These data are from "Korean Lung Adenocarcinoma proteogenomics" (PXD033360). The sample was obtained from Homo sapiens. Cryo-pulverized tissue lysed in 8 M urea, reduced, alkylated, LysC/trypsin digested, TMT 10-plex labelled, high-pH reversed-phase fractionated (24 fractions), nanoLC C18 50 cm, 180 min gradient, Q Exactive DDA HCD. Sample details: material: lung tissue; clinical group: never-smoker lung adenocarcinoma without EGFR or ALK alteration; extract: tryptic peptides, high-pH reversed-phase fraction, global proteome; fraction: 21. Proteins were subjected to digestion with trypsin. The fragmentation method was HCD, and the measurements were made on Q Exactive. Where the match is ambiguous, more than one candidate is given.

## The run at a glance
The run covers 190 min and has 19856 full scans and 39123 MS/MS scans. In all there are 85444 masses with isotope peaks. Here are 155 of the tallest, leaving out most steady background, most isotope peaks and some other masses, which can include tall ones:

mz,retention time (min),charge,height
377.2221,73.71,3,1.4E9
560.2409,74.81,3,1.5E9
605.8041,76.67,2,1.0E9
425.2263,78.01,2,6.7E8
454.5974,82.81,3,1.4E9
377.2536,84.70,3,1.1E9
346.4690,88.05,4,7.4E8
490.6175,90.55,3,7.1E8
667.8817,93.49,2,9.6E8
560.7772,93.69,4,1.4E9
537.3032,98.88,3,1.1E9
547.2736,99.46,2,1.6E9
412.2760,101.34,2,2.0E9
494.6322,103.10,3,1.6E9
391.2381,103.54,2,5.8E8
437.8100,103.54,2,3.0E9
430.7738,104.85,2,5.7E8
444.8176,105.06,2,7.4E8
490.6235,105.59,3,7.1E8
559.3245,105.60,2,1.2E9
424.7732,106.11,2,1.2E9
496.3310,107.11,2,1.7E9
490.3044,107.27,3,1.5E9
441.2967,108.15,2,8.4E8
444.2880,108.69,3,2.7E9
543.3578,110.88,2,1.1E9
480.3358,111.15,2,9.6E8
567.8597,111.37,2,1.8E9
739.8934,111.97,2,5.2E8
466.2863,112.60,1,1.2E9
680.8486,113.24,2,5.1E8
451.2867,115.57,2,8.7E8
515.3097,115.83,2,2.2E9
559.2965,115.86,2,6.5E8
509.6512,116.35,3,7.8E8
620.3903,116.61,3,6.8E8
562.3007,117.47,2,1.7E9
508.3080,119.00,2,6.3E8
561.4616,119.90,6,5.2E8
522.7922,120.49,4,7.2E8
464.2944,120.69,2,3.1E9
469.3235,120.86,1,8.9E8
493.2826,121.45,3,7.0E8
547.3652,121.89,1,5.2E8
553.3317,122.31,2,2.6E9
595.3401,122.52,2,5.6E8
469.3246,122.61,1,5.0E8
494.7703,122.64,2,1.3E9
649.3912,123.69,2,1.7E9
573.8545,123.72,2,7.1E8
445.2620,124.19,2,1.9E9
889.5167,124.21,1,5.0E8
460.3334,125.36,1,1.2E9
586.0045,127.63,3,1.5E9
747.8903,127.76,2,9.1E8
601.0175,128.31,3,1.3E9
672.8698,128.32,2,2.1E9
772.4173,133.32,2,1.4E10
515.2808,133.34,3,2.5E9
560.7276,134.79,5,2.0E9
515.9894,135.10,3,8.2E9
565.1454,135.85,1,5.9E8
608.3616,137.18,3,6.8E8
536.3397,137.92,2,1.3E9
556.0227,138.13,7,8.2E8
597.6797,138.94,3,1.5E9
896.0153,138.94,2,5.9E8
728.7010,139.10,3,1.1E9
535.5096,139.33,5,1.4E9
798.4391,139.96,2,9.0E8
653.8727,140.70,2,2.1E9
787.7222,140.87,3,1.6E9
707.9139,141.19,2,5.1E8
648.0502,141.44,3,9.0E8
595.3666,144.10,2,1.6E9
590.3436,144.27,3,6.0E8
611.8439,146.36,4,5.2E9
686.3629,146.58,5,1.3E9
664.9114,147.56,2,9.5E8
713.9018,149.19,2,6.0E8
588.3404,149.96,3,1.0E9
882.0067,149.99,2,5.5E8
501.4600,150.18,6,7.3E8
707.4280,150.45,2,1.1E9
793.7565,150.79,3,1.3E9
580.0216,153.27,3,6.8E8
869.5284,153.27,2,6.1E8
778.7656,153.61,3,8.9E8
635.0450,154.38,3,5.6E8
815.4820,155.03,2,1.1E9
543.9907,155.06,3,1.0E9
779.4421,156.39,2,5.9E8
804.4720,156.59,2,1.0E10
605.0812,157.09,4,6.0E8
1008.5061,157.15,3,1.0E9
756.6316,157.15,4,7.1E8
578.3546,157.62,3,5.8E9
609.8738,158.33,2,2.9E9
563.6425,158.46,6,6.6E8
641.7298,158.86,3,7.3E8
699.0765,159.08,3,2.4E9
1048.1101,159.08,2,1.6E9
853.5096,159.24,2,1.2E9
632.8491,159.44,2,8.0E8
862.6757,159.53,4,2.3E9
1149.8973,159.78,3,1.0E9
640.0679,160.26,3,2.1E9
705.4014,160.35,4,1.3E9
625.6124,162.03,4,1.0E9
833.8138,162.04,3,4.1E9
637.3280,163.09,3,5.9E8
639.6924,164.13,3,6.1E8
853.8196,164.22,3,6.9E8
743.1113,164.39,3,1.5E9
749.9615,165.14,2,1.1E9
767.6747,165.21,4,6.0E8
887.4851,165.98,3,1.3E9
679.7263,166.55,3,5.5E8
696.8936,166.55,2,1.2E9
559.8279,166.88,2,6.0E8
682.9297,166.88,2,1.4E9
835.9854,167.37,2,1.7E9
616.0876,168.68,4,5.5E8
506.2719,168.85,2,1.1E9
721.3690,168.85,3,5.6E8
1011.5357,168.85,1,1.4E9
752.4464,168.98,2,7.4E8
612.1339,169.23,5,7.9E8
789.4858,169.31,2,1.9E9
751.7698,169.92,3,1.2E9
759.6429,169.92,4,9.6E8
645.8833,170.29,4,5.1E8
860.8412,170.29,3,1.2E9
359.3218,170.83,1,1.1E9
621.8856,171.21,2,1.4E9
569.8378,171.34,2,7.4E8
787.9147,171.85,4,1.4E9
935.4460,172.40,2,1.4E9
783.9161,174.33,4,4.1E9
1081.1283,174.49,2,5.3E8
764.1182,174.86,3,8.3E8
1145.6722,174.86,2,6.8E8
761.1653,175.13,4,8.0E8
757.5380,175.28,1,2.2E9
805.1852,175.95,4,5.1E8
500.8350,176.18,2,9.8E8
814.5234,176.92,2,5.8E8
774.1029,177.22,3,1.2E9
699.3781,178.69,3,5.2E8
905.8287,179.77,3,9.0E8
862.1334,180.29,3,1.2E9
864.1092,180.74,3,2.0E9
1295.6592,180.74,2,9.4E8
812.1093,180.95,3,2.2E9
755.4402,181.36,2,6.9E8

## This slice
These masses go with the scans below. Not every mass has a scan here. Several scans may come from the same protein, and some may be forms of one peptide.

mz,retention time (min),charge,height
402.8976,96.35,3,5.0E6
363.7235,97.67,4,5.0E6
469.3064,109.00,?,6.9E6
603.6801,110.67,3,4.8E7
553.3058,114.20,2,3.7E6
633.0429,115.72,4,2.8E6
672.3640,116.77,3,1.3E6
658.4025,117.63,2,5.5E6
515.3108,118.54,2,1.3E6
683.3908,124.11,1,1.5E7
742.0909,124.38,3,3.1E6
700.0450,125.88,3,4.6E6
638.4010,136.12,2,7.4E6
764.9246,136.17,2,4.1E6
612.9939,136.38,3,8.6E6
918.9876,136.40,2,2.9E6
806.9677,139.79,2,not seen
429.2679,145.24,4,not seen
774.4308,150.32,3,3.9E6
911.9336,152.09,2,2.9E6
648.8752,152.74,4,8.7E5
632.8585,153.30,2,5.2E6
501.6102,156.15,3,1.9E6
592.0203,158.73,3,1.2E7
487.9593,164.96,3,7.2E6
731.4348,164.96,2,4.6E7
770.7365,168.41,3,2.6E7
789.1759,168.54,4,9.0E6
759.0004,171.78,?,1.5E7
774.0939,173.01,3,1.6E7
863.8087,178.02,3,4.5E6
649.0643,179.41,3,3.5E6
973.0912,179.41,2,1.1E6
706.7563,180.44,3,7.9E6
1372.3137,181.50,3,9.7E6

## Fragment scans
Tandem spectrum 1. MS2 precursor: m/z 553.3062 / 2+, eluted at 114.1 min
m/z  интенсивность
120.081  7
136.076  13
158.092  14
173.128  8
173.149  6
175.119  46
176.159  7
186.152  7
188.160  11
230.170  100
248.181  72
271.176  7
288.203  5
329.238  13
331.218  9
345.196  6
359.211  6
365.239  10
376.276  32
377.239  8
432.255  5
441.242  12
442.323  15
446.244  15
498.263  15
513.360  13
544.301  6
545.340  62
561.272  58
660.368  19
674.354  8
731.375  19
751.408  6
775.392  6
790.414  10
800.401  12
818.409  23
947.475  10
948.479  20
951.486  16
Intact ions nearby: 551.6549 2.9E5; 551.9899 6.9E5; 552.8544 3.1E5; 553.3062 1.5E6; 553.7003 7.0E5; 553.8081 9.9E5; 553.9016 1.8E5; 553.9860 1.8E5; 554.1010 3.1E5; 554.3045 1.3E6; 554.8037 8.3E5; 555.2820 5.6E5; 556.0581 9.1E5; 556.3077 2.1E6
ID: [+229.1629]-TDDLGSLR (almost certain)
Peak identities: 158.092 y1-17, 175.119 y1, 230.170 tag ion, 271.176 y2-17, 288.203 y2, 331.218 b1, 432.255 y4, 446.244 b2, 544.301 p-18^2+, 545.340 y5, 561.272 b3, 660.368 y6, 674.354 b4, 731.375 b5, 775.392 y7, 790.414 a6, 800.401 b6-18, 818.409 b6

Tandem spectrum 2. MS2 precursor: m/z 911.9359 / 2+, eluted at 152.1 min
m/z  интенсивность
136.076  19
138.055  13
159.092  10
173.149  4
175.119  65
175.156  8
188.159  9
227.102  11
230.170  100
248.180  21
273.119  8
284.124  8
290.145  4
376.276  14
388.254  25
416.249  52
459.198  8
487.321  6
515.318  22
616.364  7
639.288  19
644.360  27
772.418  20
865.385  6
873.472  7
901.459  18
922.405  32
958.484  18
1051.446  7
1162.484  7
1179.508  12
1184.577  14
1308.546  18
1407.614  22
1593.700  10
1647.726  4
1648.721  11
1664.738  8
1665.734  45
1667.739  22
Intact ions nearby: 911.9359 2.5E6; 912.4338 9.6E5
ID: [+229.1629]-WVEQEGPEYWDR (almost certain)
Peak identities: 136.076 imm. Y, 159.092 imm. W, 175.119 y1, 227.102 internal PE, 230.170 tag ion, 273.119 y2-17, 284.124 internal EGP, 290.145 y2, 388.254 a1, 416.249 b1, 459.198 y3-17, 487.321 a2, 515.318 b2, 616.364 a3, 639.288 y4, 644.360 b3, 772.418 b4, 865.385 y6, 901.459 b5, 922.405 y7, 958.484 b6, 1051.446 y8, 1162.484 y9-17, 1179.508 y9, 1184.577 b8, 1308.546 y10, 1407.614 y11

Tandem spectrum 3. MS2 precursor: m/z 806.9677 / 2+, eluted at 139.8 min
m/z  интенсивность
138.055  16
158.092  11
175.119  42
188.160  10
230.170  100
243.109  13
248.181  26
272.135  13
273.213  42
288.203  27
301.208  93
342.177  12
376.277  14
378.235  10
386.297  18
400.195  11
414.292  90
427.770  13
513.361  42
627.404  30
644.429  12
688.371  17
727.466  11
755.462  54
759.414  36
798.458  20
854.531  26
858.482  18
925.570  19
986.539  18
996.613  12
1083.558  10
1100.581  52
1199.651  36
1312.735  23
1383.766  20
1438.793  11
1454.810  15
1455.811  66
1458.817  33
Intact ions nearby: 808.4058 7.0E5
ID: [+229.1629]-ALVNQVAATVQNR (almost certain)
Peak identities: 158.092 y1-17, 175.119 y1, 230.170 tag ion, 243.109 internal NQ, 272.135 y2-17, 273.213 a1, 301.208 b1, 342.177 internal VNQ, 386.297 a2, 400.195 y3-17, 414.292 b2, 513.361 b3, 627.404 b4, 688.371 y6, 727.466 a5, 755.462 b5, 759.414 y7, 798.458 p-17^2+, 854.531 b6, 858.482 y8, 925.570 b7, 986.539 y9, 996.613 b8, 1083.558 y10-17, 1100.581 y10, 1199.651 y11, 1312.735 y12

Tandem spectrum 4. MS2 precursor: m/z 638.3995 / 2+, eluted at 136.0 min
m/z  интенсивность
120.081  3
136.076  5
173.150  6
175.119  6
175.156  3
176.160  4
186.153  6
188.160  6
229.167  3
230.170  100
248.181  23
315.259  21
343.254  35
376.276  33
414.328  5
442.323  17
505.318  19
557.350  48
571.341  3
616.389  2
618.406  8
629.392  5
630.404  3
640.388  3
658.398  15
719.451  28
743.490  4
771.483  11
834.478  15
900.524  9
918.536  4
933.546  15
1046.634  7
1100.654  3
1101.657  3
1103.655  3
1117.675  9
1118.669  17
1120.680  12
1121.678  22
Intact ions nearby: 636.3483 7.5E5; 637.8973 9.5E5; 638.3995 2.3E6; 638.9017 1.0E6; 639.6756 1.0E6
ID: [+229.1629]-LVDTIEK[+229.1629] (almost certain)
Peak identities: 230.170 tag ion, 315.259 a1, 343.254 b1, 376.276 y1, 414.328 a2, 442.323 b2, 505.318 y2, 557.350 b3, 618.406 y3, 629.392 p-18^2+, 630.404 a4, 640.388 b4-18, 658.398 b4, 719.451 y4, 743.490 a5, 771.483 b5, 834.478 y5, 900.524 b6, 933.546 y6

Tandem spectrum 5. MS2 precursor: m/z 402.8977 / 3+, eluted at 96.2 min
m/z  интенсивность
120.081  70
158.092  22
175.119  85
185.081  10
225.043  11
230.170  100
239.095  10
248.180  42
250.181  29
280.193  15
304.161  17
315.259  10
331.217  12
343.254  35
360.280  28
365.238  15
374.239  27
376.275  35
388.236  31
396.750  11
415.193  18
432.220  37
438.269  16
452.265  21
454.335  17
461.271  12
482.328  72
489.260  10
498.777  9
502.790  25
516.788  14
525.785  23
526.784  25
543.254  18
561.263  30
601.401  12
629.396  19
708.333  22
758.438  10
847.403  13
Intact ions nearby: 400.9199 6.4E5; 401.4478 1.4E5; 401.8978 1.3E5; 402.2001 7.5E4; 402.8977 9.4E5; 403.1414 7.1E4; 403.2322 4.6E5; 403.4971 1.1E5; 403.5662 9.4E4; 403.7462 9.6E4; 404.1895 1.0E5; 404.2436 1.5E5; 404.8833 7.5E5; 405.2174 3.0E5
ID: [+229.1629]-LRFEQER (almost certain)
Peak identities: 120.081 imm. F, 158.092 y1-17, 175.119 y1, 230.170 tag ion, 250.181 b2^2+, 304.161 y2, 315.259 a1, 343.254 b1, 388.236 b4^2+, 415.193 y3-17, 432.220 y3, 452.265 b5^2+, 482.328 b2-17, 516.788 b6^2+, 543.254 y4-18, 561.263 y4, 629.396 b3-17, 708.333 y5, 758.438 b4-17, 847.403 y6-17

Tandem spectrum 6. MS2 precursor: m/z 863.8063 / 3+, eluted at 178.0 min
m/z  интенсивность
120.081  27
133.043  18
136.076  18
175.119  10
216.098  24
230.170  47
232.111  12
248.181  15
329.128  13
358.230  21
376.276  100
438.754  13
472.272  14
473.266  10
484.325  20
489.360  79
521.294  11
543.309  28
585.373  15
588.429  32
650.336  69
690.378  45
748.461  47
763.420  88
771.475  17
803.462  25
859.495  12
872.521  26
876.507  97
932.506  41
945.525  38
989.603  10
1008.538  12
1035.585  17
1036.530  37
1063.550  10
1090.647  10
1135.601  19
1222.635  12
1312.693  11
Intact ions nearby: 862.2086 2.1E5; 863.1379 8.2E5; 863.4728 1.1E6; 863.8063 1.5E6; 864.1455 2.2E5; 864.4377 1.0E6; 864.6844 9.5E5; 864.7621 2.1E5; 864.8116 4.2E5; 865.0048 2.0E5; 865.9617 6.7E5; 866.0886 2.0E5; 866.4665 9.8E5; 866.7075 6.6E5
ID: [+229.1629]-QYEILC[+57.0215]VSQFTLQC[+57.0215]VLK[+229.1629] at M+2 (almost certain)
Peak identities: 120.081 imm. F, 133.043 imm. C(cam), 136.076 imm. Y, 216.098 internal SQ, 230.170 tag ion, 358.230 b1, 376.276 y1, 489.360 y2, 521.294 b2, 588.429 y3, 650.336 b3, 748.461 y4, 763.420 b4, 859.495 y5-17, 876.507 b5, 989.603 y6, 1008.538 a6, 1036.530 b6, 1090.647 y7, 1135.601 b7, 1222.635 b8

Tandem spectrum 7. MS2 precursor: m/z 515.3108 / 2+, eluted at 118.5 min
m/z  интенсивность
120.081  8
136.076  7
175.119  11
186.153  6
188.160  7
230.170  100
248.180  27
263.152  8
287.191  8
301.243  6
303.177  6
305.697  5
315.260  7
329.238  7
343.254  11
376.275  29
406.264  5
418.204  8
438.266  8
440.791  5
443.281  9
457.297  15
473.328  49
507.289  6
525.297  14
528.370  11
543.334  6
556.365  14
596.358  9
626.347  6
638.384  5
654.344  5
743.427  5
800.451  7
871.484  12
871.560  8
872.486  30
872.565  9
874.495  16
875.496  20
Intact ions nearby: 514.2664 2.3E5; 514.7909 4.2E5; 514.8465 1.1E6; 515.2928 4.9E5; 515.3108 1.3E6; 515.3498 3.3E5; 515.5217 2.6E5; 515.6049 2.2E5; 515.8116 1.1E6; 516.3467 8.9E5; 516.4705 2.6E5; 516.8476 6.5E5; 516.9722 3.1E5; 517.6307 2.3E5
ID: no confident match

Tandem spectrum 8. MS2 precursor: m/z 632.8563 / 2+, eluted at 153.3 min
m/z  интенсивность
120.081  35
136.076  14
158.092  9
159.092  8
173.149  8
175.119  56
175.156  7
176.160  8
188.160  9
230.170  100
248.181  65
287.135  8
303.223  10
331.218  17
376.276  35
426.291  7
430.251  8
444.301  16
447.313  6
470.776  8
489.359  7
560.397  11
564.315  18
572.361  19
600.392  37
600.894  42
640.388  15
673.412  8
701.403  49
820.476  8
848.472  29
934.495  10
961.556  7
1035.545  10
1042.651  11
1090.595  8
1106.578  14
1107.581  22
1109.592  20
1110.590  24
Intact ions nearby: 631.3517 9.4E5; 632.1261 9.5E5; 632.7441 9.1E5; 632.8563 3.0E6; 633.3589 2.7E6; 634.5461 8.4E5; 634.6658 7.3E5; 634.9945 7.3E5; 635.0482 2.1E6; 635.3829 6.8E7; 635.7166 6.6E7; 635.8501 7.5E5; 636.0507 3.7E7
ID: [+229.1629]-TLQEFLER (almost certain)
Peak identities: 120.081 imm. F, 158.092 y1-17, 175.119 y1, 230.170 tag ion, 287.135 y2-17, 303.223 a1, 331.218 b1, 426.291 b2-18, 444.301 b2, 564.315 y4, 572.361 b3, 673.412 a4, 701.403 b4, 820.476 a5, 848.472 b5, 934.495 y7, 961.556 b6, 1090.595 b7

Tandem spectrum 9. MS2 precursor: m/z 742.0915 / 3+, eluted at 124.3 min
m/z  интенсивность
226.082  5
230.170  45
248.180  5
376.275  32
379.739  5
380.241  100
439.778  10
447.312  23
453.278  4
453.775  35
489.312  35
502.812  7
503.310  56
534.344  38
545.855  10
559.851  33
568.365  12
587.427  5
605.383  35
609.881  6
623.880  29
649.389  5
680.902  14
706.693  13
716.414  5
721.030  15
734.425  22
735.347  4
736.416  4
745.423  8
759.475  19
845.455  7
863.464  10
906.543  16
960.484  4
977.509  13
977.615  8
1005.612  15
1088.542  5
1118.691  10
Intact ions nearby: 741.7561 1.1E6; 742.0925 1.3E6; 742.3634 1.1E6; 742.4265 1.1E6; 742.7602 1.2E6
ID: [+229.1629]-K[+229.1629]GDFVLQNEEASAK[+229.1629] at M+1 (almost certain)
Peak identities: 230.170 tag ion, 376.275 y1, 380.241 b3^2+, 447.312 y2, 453.775 b4^2+, 503.310 b5^2+, 534.344 y3, 559.851 b6^2+, 587.427 b1, 605.383 y4, 623.880 b7^2+, 680.902 b8^2+, 716.414 y5-18, 734.425 y5, 736.416 b9-18^2+, 745.423 b9^2+, 759.475 b3, 845.455 b11^2+, 863.464 y6, 906.543 b4, 960.484 y7-17, 977.509 y7, 977.615 a5, 1005.612 b5, 1088.542 y8-17, 1118.691 b6

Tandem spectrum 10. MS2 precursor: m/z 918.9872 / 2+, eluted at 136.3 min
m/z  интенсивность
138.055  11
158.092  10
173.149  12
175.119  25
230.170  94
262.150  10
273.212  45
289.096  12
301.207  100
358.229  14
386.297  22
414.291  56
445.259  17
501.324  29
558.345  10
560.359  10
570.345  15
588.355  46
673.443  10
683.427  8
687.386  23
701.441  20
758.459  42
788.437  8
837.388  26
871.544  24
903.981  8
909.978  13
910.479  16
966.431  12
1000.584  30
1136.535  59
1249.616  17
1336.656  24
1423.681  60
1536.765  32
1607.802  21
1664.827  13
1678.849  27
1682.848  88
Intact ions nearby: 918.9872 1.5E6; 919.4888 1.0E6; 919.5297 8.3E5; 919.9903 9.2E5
ID: [+229.1629]-AISSIGLEC[+57.0215]QSVTSR (almost certain)
Peak identities: 158.092 y1-17, 175.119 y1, 230.170 tag ion, 262.150 y2, 273.212 a1, 289.096 internal C[+57.0215]Q, 301.207 b1, 386.297 a2, 414.291 b2, 501.324 b3, 560.359 a4, 570.345 b4-18, 588.355 b4, 673.443 a5, 683.427 b5-18, 701.441 b5, 758.459 b6, 837.388 y7, 871.544 b7, 909.978 p-18^2+, 910.479 p-17^2+, 966.431 y8, 1000.584 b8, 1136.535 y10, 1249.616 y11, 1336.656 y12, 1423.681 y13, 1536.765 y14

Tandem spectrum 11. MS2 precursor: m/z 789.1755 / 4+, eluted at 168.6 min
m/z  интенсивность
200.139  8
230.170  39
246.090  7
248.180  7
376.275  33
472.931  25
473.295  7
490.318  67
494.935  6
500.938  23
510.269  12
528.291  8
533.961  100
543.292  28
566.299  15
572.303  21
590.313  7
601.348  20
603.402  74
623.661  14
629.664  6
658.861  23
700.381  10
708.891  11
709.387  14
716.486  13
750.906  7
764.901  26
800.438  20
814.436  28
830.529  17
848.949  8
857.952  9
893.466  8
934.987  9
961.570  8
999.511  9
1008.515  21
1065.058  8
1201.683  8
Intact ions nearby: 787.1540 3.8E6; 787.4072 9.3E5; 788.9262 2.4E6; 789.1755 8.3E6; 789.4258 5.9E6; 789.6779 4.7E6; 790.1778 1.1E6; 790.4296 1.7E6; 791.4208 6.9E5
ID: [+229.1629]-RLFAQLAGDDM[+15.9949]EVSATELMNILNK[+229.1629] (highly likely)
Peak identities: 230.170 tag ion, 376.275 y1, 473.295 y2-17, 490.318 y2, 601.348 b9^2+, 603.402 y3, 658.861 b10^2+, 716.486 y4, 830.529 y5, 961.570 y6, 1201.683 b9

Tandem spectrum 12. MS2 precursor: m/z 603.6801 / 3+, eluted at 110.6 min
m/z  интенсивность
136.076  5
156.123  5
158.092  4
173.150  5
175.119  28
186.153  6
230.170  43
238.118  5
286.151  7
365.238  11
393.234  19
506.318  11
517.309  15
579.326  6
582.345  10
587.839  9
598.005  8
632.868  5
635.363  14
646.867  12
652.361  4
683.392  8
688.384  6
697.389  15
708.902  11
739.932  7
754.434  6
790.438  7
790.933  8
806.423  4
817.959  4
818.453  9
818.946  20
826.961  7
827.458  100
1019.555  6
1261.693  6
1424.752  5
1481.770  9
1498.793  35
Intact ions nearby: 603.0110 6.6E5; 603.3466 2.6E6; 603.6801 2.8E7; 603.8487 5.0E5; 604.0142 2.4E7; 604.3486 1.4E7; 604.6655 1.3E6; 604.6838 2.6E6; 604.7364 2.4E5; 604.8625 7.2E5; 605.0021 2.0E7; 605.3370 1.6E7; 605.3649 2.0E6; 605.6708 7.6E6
ID: [+229.1629]-YLENGK[+229.1629]ETLQR (almost certain)
Peak identities: 136.076 imm. Y, 158.092 y1-17, 175.119 y1, 230.170 tag ion, 286.151 y2-17, 365.238 a1, 393.234 b1, 506.318 b2, 517.309 y4, 579.326 y8-17^2+, 582.345 b6^2+, 587.839 y8^2+, 598.005 p-17^3+, 635.363 b3, 646.867 b7^2+, 652.361 y9^2+, 688.384 b8-18^2+, 697.389 b8^2+, 708.902 y10^2+, 806.423 b5, 817.959 b10^2+

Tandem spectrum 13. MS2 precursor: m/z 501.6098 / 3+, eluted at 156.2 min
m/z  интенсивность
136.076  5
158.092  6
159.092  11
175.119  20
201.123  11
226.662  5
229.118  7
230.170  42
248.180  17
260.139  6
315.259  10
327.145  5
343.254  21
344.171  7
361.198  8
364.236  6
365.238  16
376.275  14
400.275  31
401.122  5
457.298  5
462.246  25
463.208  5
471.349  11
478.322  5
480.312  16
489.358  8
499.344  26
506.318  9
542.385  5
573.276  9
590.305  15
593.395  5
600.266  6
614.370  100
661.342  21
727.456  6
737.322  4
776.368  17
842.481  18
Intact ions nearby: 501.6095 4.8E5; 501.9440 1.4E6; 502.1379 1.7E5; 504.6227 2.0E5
ID: [+229.1629]-LGVDLDAQTWR (almost certain)
Peak identities: 158.092 y1-17, 159.092 imm. W, 175.119 y1, 201.123 internal DL-28, 229.118 internal DL, 230.170 tag ion, 315.259 a1, 343.254 b1, 344.171 y2-17, 361.198 y2, 400.275 b2, 462.246 y3, 471.349 a3, 499.344 b3, 573.276 y4-17, 590.305 y4, 614.370 b4, 661.342 y5, 727.456 b5, 776.368 y6, 842.481 b6

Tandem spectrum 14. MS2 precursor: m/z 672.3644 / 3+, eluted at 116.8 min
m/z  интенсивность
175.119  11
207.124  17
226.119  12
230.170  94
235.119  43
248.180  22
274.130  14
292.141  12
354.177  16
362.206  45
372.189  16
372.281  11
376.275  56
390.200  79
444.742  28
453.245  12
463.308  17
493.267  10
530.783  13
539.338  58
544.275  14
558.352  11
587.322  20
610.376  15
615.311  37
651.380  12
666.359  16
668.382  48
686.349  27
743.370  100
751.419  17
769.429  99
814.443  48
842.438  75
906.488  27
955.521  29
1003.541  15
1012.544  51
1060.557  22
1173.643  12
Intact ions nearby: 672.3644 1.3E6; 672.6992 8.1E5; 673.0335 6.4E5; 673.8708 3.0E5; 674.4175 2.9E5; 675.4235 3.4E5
ID: [+229.1629]-C[+57.0215]PGAAGVLGPHTEYK[+229.1629] (almost certain)
Peak identities: 207.124 internal PH-28, 226.119 internal PGA, 230.170 tag ion, 235.119 internal PH, 292.141 internal GPH, 354.177 internal PGAAG, 362.206 a1, 376.275 y1, 390.200 b1, 444.742 y5-18^2+, 453.245 internal PGAAGV, 493.267 y6-18^2+, 530.783 y7^2+, 539.338 y2, 544.275 b3, 587.322 y8^2+, 615.311 b4, 666.359 p-18^3+, 668.382 y3, 686.349 b5, 743.370 b6, 751.419 y4-18, 769.429 y4, 814.443 a7, 842.438 b7, 906.488 y5, 955.521 b8, 1003.541 y6, 1012.544 b9, 1060.557 y7, 1173.643 y8

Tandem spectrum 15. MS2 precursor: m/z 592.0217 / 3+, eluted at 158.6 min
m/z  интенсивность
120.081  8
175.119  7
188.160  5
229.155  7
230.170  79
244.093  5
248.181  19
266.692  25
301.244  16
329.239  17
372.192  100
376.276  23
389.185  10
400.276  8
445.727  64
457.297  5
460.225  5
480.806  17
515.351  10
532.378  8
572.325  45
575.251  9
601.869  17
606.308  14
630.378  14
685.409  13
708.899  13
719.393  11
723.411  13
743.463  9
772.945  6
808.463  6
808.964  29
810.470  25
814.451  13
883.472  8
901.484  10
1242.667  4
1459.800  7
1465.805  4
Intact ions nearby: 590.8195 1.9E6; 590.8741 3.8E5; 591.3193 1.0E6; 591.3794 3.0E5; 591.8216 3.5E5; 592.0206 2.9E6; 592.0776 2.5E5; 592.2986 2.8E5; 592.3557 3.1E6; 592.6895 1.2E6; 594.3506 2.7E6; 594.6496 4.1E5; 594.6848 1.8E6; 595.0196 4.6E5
ID: [+229.1629]-VAGDIESLLDRK[+229.1629] (almost certain)
Peak identities: 230.170 tag ion, 244.093 internal AGD, 266.692 y2^2+, 301.244 a1, 329.239 b1, 376.276 y1, 400.276 b2, 457.297 b3, 480.806 y6^2+, 515.351 y2-17, 532.378 y2, 572.325 b4, 601.869 y8^2+, 630.378 y3-17, 685.409 b5, 723.411 y11^2+, 743.463 y4-17, 814.451 b6, 883.472 b7-18, 901.484 b7, 1242.667 b10

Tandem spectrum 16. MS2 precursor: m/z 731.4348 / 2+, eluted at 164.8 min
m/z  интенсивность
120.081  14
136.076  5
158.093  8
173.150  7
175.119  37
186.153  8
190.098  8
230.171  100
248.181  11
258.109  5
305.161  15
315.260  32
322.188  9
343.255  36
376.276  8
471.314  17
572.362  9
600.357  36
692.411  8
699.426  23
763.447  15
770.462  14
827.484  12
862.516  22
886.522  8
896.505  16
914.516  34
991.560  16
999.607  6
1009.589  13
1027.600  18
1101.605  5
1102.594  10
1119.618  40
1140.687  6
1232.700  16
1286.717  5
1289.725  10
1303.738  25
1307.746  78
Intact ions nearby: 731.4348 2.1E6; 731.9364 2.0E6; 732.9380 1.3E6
ID: [+229.1629]-IQEVAGSLIFR (almost certain)
Peak identities: 120.081 imm. F, 158.093 y1-17, 175.119 y1, 230.171 tag ion, 258.109 internal QE, 305.161 y2-17, 315.260 a1, 322.188 y2, 343.255 b1, 471.314 b2, 572.362 a3, 600.357 b3, 692.411 y6, 699.426 b4, 763.447 y7, 770.462 b5, 827.484 b6, 862.516 y8, 886.522 a7, 896.505 b7-18, 914.516 b7, 991.560 y9, 999.607 a8, 1009.589 b8-18, 1027.600 b8, 1101.605 y10-18, 1102.594 y10-17, 1119.618 y10, 1140.687 b9

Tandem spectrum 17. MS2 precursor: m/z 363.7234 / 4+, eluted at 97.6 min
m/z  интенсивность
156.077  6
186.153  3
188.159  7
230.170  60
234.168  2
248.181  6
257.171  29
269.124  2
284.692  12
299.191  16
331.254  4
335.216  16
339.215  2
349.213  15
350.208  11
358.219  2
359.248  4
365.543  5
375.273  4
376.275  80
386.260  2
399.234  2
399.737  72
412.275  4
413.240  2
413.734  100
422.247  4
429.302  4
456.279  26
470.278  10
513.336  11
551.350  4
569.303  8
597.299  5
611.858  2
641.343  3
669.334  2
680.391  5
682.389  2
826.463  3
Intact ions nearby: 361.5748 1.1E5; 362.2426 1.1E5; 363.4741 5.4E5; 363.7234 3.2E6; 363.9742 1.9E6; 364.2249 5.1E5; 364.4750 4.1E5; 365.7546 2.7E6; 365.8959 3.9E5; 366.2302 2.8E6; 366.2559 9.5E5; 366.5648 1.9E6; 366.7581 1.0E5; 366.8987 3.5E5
ID: unassigned

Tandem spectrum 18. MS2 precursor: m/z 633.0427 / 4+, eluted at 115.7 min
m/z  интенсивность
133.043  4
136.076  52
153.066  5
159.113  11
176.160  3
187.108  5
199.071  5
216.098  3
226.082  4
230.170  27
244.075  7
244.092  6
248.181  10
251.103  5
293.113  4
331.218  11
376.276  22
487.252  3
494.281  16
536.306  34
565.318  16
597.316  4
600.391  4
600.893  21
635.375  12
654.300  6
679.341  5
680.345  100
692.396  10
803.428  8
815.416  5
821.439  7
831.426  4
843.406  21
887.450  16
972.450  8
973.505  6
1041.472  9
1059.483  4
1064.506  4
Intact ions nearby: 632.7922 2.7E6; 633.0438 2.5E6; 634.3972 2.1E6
ID: [+229.1629]-TYADYESVNEC[+57.0215]M[+15.9949]EGVC[+57.0215]K[+229.1629] (highly likely)
Peak identities: 133.043 imm. C(cam), 136.076 imm. Y, 159.113 internal SV-28, 187.108 internal SV, 216.098 internal NE-28, 226.082 internal NE-18, 230.170 tag ion, 244.092 internal NE, 293.113 internal YE, 331.218 b1, 376.276 y1, 494.281 b2, 536.306 y2, 565.318 b3, 635.375 y3, 680.345 b4, 692.396 y4, 803.428 y5-18, 815.416 a5, 821.439 y5, 843.406 b5, 972.450 b6, 1041.472 b7-18, 1059.483 b7, 1064.506 y7-64

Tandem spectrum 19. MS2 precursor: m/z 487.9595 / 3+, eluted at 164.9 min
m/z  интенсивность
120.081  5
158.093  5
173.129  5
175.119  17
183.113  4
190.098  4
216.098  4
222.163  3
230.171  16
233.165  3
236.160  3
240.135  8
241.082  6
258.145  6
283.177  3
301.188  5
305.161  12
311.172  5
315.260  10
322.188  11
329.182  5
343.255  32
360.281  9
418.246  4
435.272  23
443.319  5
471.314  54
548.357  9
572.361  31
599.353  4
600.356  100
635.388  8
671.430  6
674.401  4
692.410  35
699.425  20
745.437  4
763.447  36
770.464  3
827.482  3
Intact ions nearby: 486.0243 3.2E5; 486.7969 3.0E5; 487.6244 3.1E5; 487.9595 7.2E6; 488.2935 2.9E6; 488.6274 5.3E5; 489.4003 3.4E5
The same neutral mass as scan 16, in a different charge state and at about the same time. The peaks in common include that scan's b3, b4, b5, b6, y1, y2, y6 and y7.
ID: [+229.1629]-IQEVAGSLIFR (almost certain)
Peak identities: 120.081 imm. F, 158.093 y1-17, 175.119 y1, 216.098 internal AGS, 230.171 tag ion, 240.135 internal GSL-18, 258.145 internal GSL, 305.161 y2-17, 315.260 a1, 322.188 y2, 329.182 internal AGSL, 343.255 b1, 418.246 y3-17, 435.272 y3, 443.319 a2, 471.314 b2, 548.357 y4, 572.361 a3, 600.356 b3, 635.388 y5, 671.430 a4, 674.401 y6-18, 692.410 y6, 699.425 b4, 745.437 y7-18, 763.447 y7, 770.464 b5, 827.482 b6

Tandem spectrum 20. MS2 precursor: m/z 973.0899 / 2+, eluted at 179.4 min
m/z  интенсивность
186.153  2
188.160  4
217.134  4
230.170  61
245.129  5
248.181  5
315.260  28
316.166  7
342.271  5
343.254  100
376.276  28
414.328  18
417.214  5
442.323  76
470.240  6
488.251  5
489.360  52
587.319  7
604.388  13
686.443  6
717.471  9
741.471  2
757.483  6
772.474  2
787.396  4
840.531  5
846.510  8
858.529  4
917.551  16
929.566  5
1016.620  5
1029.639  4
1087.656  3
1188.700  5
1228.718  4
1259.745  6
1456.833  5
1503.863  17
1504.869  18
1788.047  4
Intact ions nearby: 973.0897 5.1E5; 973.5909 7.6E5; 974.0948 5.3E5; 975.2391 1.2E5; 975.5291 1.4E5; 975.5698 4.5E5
ID: [+229.1629]-LVPFATAVAELDLK[+229.1629] (almost certain)
Peak identities: 217.134 internal PF-28, 230.170 tag ion, 245.129 internal PF, 315.260 a1, 316.166 internal PFA, 343.254 b1, 376.276 y1, 414.328 a2, 417.214 internal PFAT, 442.323 b2, 488.251 internal PFATA, 489.360 y2, 587.319 internal PFATAV, 604.388 y3, 686.443 b4, 717.471 y4, 757.483 b5, 846.510 y5, 858.529 b6, 917.551 y6, 929.566 b7, 1016.620 y7, 1087.656 y8, 1188.700 y9, 1228.718 b10, 1259.745 y10, 1456.833 b12, 1503.863 y12, 1504.869 y12 isotope

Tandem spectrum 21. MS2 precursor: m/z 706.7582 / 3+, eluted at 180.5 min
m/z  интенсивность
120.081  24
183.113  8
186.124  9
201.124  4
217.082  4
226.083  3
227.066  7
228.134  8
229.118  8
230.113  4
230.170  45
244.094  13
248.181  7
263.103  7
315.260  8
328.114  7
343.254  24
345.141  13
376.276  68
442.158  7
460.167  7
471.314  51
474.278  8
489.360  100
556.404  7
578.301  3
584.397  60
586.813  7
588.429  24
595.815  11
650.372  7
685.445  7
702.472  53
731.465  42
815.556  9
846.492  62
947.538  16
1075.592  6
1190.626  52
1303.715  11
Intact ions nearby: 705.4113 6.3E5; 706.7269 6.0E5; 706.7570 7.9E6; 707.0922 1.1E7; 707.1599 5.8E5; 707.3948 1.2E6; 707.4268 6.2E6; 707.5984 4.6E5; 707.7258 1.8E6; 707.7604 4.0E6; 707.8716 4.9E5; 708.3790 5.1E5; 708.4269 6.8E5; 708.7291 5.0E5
ID: [+229.1629]-IQLFDTQDLINVLK[+229.1629] (almost certain)
Peak identities: 120.081 imm. F, 201.124 internal DL-28, 217.082 internal DT, 228.134 internal IN, 229.118 internal DL, 230.113 internal TQ, 230.170 tag ion, 244.094 internal QD, 263.103 internal FD, 315.260 a1, 343.254 b1, 345.141 internal DTQ, 376.276 y1, 460.167 internal DTQD, 471.314 b2, 489.360 y2, 556.404 a3, 584.397 b3, 588.429 y3, 685.445 y4-17, 702.472 y4, 731.465 b4, 815.556 y5, 846.492 b5, 947.538 b6, 1075.592 b7, 1190.626 b8, 1303.715 b9

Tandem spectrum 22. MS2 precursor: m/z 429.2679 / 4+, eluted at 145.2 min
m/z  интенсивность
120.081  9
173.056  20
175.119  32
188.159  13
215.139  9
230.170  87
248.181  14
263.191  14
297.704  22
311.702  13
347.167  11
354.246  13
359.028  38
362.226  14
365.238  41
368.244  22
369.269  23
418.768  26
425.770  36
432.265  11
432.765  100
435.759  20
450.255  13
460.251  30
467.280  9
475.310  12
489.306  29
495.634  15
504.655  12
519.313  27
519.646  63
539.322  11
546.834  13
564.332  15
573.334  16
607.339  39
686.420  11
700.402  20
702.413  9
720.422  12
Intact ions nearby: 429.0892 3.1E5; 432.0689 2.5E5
ID: unidentified

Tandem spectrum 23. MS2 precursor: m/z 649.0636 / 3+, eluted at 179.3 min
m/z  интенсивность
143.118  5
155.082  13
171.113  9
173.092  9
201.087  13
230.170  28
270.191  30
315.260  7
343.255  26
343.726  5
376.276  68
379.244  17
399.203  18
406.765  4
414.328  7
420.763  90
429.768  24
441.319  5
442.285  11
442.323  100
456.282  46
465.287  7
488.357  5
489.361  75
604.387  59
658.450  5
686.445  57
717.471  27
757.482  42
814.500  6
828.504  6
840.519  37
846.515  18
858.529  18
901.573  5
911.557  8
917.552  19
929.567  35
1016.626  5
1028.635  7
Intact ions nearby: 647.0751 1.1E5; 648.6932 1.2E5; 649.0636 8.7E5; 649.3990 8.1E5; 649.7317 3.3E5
Same neutral mass as scan 20, in a different charge state and at about the same time. Shared peaks include that scan's b7, y1, y2, y3, y4, y5, y6 and y7.
ID: [+229.1629]-LVPFATAVAELDLK[+229.1629] (almost certain)
Peak identities: 143.118 internal AV-28, 155.082 internal AT-18, 171.113 internal AV, 173.092 internal AT, 201.087 internal AE, 230.170 tag ion, 315.260 a1, 343.255 b1, 376.276 y1, 414.328 a2, 442.323 b2, 489.361 y2, 604.387 y3, 658.450 a4, 686.445 b4, 717.471 y4, 757.482 b5, 828.504 y5-18, 840.519 b6-18, 846.515 y5, 858.529 b6, 901.573 a7, 911.557 b7-18, 917.552 y6, 929.567 b7, 1016.626 y7, 1028.635 b8

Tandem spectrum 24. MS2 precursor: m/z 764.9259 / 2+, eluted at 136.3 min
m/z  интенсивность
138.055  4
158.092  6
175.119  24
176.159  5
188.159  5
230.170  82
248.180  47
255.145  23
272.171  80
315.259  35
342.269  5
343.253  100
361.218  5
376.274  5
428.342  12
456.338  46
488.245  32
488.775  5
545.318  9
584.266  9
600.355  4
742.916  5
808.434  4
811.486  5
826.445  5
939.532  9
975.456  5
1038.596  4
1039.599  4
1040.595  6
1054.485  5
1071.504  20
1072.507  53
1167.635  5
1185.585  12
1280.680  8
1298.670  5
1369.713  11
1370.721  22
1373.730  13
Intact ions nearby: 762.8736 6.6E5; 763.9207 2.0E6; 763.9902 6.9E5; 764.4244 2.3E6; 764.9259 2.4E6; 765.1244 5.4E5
ID: unassigned

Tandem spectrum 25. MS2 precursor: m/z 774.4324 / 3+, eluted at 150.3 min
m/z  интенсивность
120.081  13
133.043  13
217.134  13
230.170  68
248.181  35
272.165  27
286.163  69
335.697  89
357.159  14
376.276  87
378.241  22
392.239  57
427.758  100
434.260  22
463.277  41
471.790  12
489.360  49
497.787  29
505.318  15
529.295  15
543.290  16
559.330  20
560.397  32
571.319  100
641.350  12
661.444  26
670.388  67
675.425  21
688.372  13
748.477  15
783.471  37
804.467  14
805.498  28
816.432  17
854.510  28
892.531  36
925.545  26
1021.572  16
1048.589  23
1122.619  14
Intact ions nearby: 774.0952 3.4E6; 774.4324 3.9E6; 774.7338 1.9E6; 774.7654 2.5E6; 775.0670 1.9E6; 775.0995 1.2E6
ID: [+229.1629]-GFHVIAAC[+57.0215]LTESGSTALK[+229.1629] at M+1 (almost certain)
Peak identities: 120.081 imm. F, 133.043 imm. C(cam), 230.170 tag ion, 286.163 b3^2+, 335.697 b4^2+, 376.276 y1, 392.239 b5^2+, 427.758 b6^2+, 434.260 b2, 463.277 b7^2+, 489.360 y2, 543.290 b8^2+, 560.397 y3, 571.319 b3, 641.350 b10-18^2+, 661.444 y4, 670.388 b4, 748.477 y5, 783.471 b5, 805.498 y6, 854.510 b6, 892.531 y7, 925.545 b7, 1021.572 y8, 1122.619 y9

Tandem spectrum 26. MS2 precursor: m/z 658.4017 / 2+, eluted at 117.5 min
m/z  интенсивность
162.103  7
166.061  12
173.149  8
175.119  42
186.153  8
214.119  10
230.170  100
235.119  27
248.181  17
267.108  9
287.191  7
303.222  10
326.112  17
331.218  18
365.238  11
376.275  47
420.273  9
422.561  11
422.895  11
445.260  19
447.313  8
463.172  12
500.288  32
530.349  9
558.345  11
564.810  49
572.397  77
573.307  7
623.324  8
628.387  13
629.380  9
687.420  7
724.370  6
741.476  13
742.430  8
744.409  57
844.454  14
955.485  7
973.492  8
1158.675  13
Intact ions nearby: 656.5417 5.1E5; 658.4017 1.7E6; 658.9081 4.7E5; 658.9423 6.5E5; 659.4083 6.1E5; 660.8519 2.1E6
ID: [+229.1629]-TNLADPVK[+229.1629] (almost certain)
Peak identities: 230.170 tag ion, 303.222 a1, 331.218 b1, 376.275 y1, 445.260 b2, 530.349 a3, 558.345 b3, 572.397 y3, 629.380 b4, 687.420 y4, 744.409 b5

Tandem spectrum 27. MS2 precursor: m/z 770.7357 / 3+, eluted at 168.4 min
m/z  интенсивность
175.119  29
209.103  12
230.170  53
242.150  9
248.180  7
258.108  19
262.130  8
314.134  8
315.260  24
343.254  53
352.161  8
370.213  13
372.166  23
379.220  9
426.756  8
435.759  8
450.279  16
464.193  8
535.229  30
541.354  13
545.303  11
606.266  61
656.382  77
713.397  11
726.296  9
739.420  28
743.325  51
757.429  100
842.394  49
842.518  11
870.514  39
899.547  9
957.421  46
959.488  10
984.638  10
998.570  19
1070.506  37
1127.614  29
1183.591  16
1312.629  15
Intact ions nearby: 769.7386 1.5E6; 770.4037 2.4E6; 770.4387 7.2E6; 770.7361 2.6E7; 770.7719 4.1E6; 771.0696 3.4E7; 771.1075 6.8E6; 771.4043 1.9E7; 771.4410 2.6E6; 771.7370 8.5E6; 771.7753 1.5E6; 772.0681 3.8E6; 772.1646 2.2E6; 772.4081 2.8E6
ID: [+229.1629]-LPTDTLQELLDVHAAC[+57.0215]ER (almost certain)
Peak identities: 175.119 y1, 209.103 internal HA, 230.170 tag ion, 242.150 internal LQ, 258.108 internal QE, 314.134 internal PTD, 315.260 a1, 343.254 b1, 352.161 internal DVH, 372.166 y6^2+, 464.193 y3, 535.229 y4, 541.354 b3, 606.266 y5, 656.382 b4, 726.296 y6-17, 739.420 b5-18, 743.325 y6, 757.429 b5, 842.394 y7, 842.518 a6, 870.514 b6, 957.421 y8, 998.570 b7, 1070.506 y9, 1127.614 b8, 1183.591 y10, 1312.629 y11

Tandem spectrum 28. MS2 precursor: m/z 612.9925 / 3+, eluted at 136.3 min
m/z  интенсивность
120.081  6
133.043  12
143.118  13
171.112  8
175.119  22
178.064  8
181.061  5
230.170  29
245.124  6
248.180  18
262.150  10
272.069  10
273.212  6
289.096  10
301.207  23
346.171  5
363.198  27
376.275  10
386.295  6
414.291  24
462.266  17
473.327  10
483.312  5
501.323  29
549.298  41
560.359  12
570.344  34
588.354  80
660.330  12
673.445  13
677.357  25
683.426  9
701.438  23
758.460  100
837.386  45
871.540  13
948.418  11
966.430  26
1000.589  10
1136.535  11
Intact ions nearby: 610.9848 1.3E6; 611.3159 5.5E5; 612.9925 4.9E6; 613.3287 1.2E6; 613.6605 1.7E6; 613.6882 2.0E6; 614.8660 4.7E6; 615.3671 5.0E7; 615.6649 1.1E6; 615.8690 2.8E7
Same neutral mass as scan 10, in a different charge state and at about the same time. The peaks in common include that scan's b6, b7, b8, y1, y2, y7, y8 and y10.
ID: [+229.1629]-AISSIGLEC[+57.0215]QSVTSR (almost certain)
Peak identities: 133.043 imm. C(cam), 143.118 internal IG-28, 171.112 internal IG, 175.119 y1, 230.170 tag ion, 245.124 y2-17, 262.150 y2, 273.212 a1, 289.096 internal C[+57.0215]Q, 301.207 b1, 346.171 y3-17, 363.198 y3, 386.295 a2, 414.291 b2, 462.266 y4, 473.327 a3, 483.312 b3-18, 501.323 b3, 549.298 y5, 560.359 a4, 570.344 b4-18, 588.354 b4, 660.330 y6-17, 673.445 a5, 677.357 y6, 683.426 b5-18, 701.438 b5, 758.460 b6, 837.386 y7, 871.540 b7, 948.418 y8-18, 966.430 y8, 1000.589 b8, 1136.535 y10

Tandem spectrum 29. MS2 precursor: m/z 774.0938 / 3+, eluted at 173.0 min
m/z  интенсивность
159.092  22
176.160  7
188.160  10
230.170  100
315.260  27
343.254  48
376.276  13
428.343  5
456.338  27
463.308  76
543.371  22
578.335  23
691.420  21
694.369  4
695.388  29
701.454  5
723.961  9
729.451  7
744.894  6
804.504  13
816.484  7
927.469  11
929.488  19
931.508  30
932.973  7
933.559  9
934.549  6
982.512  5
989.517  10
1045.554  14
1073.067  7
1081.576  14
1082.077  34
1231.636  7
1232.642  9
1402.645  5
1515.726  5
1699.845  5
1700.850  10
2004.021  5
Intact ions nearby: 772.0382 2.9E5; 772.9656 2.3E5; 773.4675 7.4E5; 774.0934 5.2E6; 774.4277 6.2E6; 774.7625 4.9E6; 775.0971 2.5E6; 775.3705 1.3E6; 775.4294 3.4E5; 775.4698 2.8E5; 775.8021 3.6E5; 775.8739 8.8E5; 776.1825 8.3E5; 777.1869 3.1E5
ID: [+229.1629]-LLSWSDNWREILDSK[+229.1629] (almost certain)
Peak identities: 159.092 imm. W, 230.170 tag ion, 315.260 a1, 343.254 b1, 376.276 y1, 428.343 a2, 456.338 b2, 463.308 y2, 543.371 b3, 578.335 y3, 691.420 y4, 694.369 b9^2+, 695.388 y9^2+, 701.454 a4, 729.451 b4, 804.504 y5, 816.484 b5, 929.488 b13^2+, 931.508 b6, 932.973 y13^2+, 989.517 y14^2+, 1045.554 b7, 1231.636 b8, 1232.642 b8 isotope

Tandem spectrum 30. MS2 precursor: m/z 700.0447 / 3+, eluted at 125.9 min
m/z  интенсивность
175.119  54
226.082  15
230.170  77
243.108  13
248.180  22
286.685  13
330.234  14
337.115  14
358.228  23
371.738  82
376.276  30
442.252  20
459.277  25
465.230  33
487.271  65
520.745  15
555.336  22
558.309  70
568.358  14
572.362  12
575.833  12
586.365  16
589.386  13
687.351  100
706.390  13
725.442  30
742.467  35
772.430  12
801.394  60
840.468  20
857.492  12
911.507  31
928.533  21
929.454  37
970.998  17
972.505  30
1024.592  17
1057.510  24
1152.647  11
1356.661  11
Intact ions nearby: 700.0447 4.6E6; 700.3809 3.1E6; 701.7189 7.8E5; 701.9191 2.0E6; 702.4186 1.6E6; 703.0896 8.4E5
ID: [+229.1629]-QEAENQQLADAVLAGRR (almost certain)
Peak identities: 175.119 y1, 230.170 tag ion, 243.108 internal NQ, 286.685 y5^2+, 330.234 a1, 358.228 b1, 371.738 y7^2+, 442.252 y4-17, 459.277 y4, 487.271 b2, 555.336 y5-17, 558.309 b3, 572.362 y5, 687.351 b4, 706.390 y13^2+, 725.442 y7-17, 742.467 y7, 801.394 b5, 840.468 y8-17, 857.492 y8, 911.507 y9-17, 928.533 y9, 929.454 b6, 1024.592 y10-17, 1057.510 b7, 1152.647 y11-17, 1356.661 b10

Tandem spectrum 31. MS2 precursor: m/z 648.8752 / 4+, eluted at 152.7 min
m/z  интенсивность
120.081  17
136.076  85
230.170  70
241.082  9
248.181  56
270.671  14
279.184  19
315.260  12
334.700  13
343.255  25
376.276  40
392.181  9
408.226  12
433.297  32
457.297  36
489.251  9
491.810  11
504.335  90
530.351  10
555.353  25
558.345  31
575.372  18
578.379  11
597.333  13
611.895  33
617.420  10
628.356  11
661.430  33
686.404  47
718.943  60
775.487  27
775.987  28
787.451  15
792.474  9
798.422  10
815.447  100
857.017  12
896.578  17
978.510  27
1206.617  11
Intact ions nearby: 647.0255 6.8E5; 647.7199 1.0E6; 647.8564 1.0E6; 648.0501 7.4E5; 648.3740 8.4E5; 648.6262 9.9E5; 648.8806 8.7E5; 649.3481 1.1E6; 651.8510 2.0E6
ID: [+229.1629]-INTQEYLDVLGRPM[+15.9949]VLAGK[+229.1629] at M+1 (highly likely); else [+229.1629]-INTQEYLDVLGRP[+15.9949]MVLAGK[+229.1629] at M+1 (less likely)
Peak identities, taking the likeliest candidate: 136.076 imm. Y, 230.170 tag ion, 315.260 a1, 343.255 b1, 376.276 y1, 392.181 internal YLD, 433.297 y2, 457.297 b2, 504.335 y3, 530.351 a3, 558.345 b3, 617.420 y4, 686.404 b4, 787.451 a5, 798.422 b5-17, 815.447 b5, 896.578 y7-64, 978.510 b6, 1206.617 b8

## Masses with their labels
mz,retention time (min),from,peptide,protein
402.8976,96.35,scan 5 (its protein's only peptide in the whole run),[+229.1629]-LRFEQER,DBN1 (or a close relative) (rests on one peptide)
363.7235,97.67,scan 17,no label,-
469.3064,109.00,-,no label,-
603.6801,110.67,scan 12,[+229.1629]-YLENGK[+229.1629]ETLQR,HLA-C (or a close relative)
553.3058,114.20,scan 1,[+229.1629]-TDDLGSLR,RASA2
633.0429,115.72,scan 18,[+229.1629]-TYADYESVNEC[+57.0215]M[+15.9949]EGVC[+57.0215]K[+229.1629],ERH
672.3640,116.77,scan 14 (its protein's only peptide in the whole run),[+229.1629]-C[+57.0215]PGAAGVLGPHTEYK[+229.1629],THTPA (rests on one peptide)
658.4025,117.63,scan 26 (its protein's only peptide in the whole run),[+229.1629]-TNLADPVK[+229.1629],DHRS9 (rests on one peptide)
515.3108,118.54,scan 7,no label,-
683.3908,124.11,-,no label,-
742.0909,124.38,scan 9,[+229.1629]-K[+229.1629]GDFVLQNEEASAK[+229.1629] at M+1,GBP4
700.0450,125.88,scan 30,[+229.1629]-QEAENQQLADAVLAGRR,PMF1
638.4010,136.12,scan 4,[+229.1629]-LVDTIEK[+229.1629],GBP4
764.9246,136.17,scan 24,no label,-
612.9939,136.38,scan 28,[+229.1629]-AISSIGLEC[+57.0215]QSVTSR,RETN
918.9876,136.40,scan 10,[+229.1629]-AISSIGLEC[+57.0215]QSVTSR,RETN
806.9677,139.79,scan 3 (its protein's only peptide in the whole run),[+229.1629]-ALVNQVAATVQNR,DDX60 (rests on one peptide)
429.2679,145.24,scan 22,no label,-
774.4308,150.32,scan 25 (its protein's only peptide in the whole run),[+229.1629]-GFHVIAAC[+57.0215]LTESGSTALK[+229.1629] at M+1,DHRS9 (rests on one peptide)
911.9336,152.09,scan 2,[+229.1629]-WVEQEGPEYWDR,HLA-C
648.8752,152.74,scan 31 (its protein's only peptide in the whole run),[+229.1629]-INTQEYLDVLGRPM[+15.9949]VLAGK[+229.1629] at M+1 (site uncertain),CACNA2D2 (rests on one peptide)
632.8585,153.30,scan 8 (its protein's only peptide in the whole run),[+229.1629]-TLQEFLER,SAMSN1 (rests on one peptide)
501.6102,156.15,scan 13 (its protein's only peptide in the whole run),[+229.1629]-LGVDLDAQTWR,GART (rests on one peptide)
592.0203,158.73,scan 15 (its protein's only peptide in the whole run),[+229.1629]-VAGDIESLLDRK[+229.1629],CACNA2D2 (rests on one peptide)
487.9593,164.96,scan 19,[+229.1629]-IQEVAGSLIFR,RETN
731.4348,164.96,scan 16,[+229.1629]-IQEVAGSLIFR,RETN
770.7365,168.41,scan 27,[+229.1629]-LPTDTLQELLDVHAAC[+57.0215]ER,GBP4
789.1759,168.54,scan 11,[+229.1629]-RLFAQLAGDDM[+15.9949]EVSATELMNILNK[+229.1629],CAPNS1
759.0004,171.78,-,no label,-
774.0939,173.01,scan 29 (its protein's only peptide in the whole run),[+229.1629]-LLSWSDNWREILDSK[+229.1629],NT5C (rests on one peptide)
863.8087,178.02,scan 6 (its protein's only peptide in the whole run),[+229.1629]-QYEILC[+57.0215]VSQFTLQC[+57.0215]VLK[+229.1629] at M+2,DTD1 (rests on one peptide)
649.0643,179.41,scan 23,[+229.1629]-LVPFATAVAELDLK[+229.1629],RASA2
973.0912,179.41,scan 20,[+229.1629]-LVPFATAVAELDLK[+229.1629],RASA2
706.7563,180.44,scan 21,[+229.1629]-IQLFDTQDLINVLK[+229.1629],FASTKD5
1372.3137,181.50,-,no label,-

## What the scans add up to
- Scans 1, 20 and 23: 2 peptides of Ras GTPase-activating protein 2 (RASA2, Q15283). These scans cover residues 303-310 and 374-387 of its 850 residues.
- Scans 2 and 12: 2 peptides of HLA class I histocompatibility antigen, C alpha chain (HLA-C, P10321). These scans cover residues 75-86 and 195-205 of its 366 residues. 1 of the peptides could also come from a close relative.
- Scans 4, 9 and 27: 3 peptides of Guanylate-binding protein 4 (GBP4, Q96PP9). These scans cover residues 359-376, 398-404 and 406-419 of its 640 residues.
- Scans 10, 16, 19 and 28: 2 peptides of Resistin (RETN, Q9HD89). These scans cover residues 32-57 of its 108 residues.
- Scans 15 and 31: 2 peptides of Voltage-dependent calcium channel subunit alpha-2/delta-2 (CACNA2D2, Q9NY47). These scans cover residues 119-130 and 460-478 of its 1150 residues.
- Scans 25 and 26: 2 peptides of Dehydrogenase/reductase SDR family member 9 (DHRS9, Q9BPW9). These scans cover residues 53-70 and 211-218 of its 319 residues.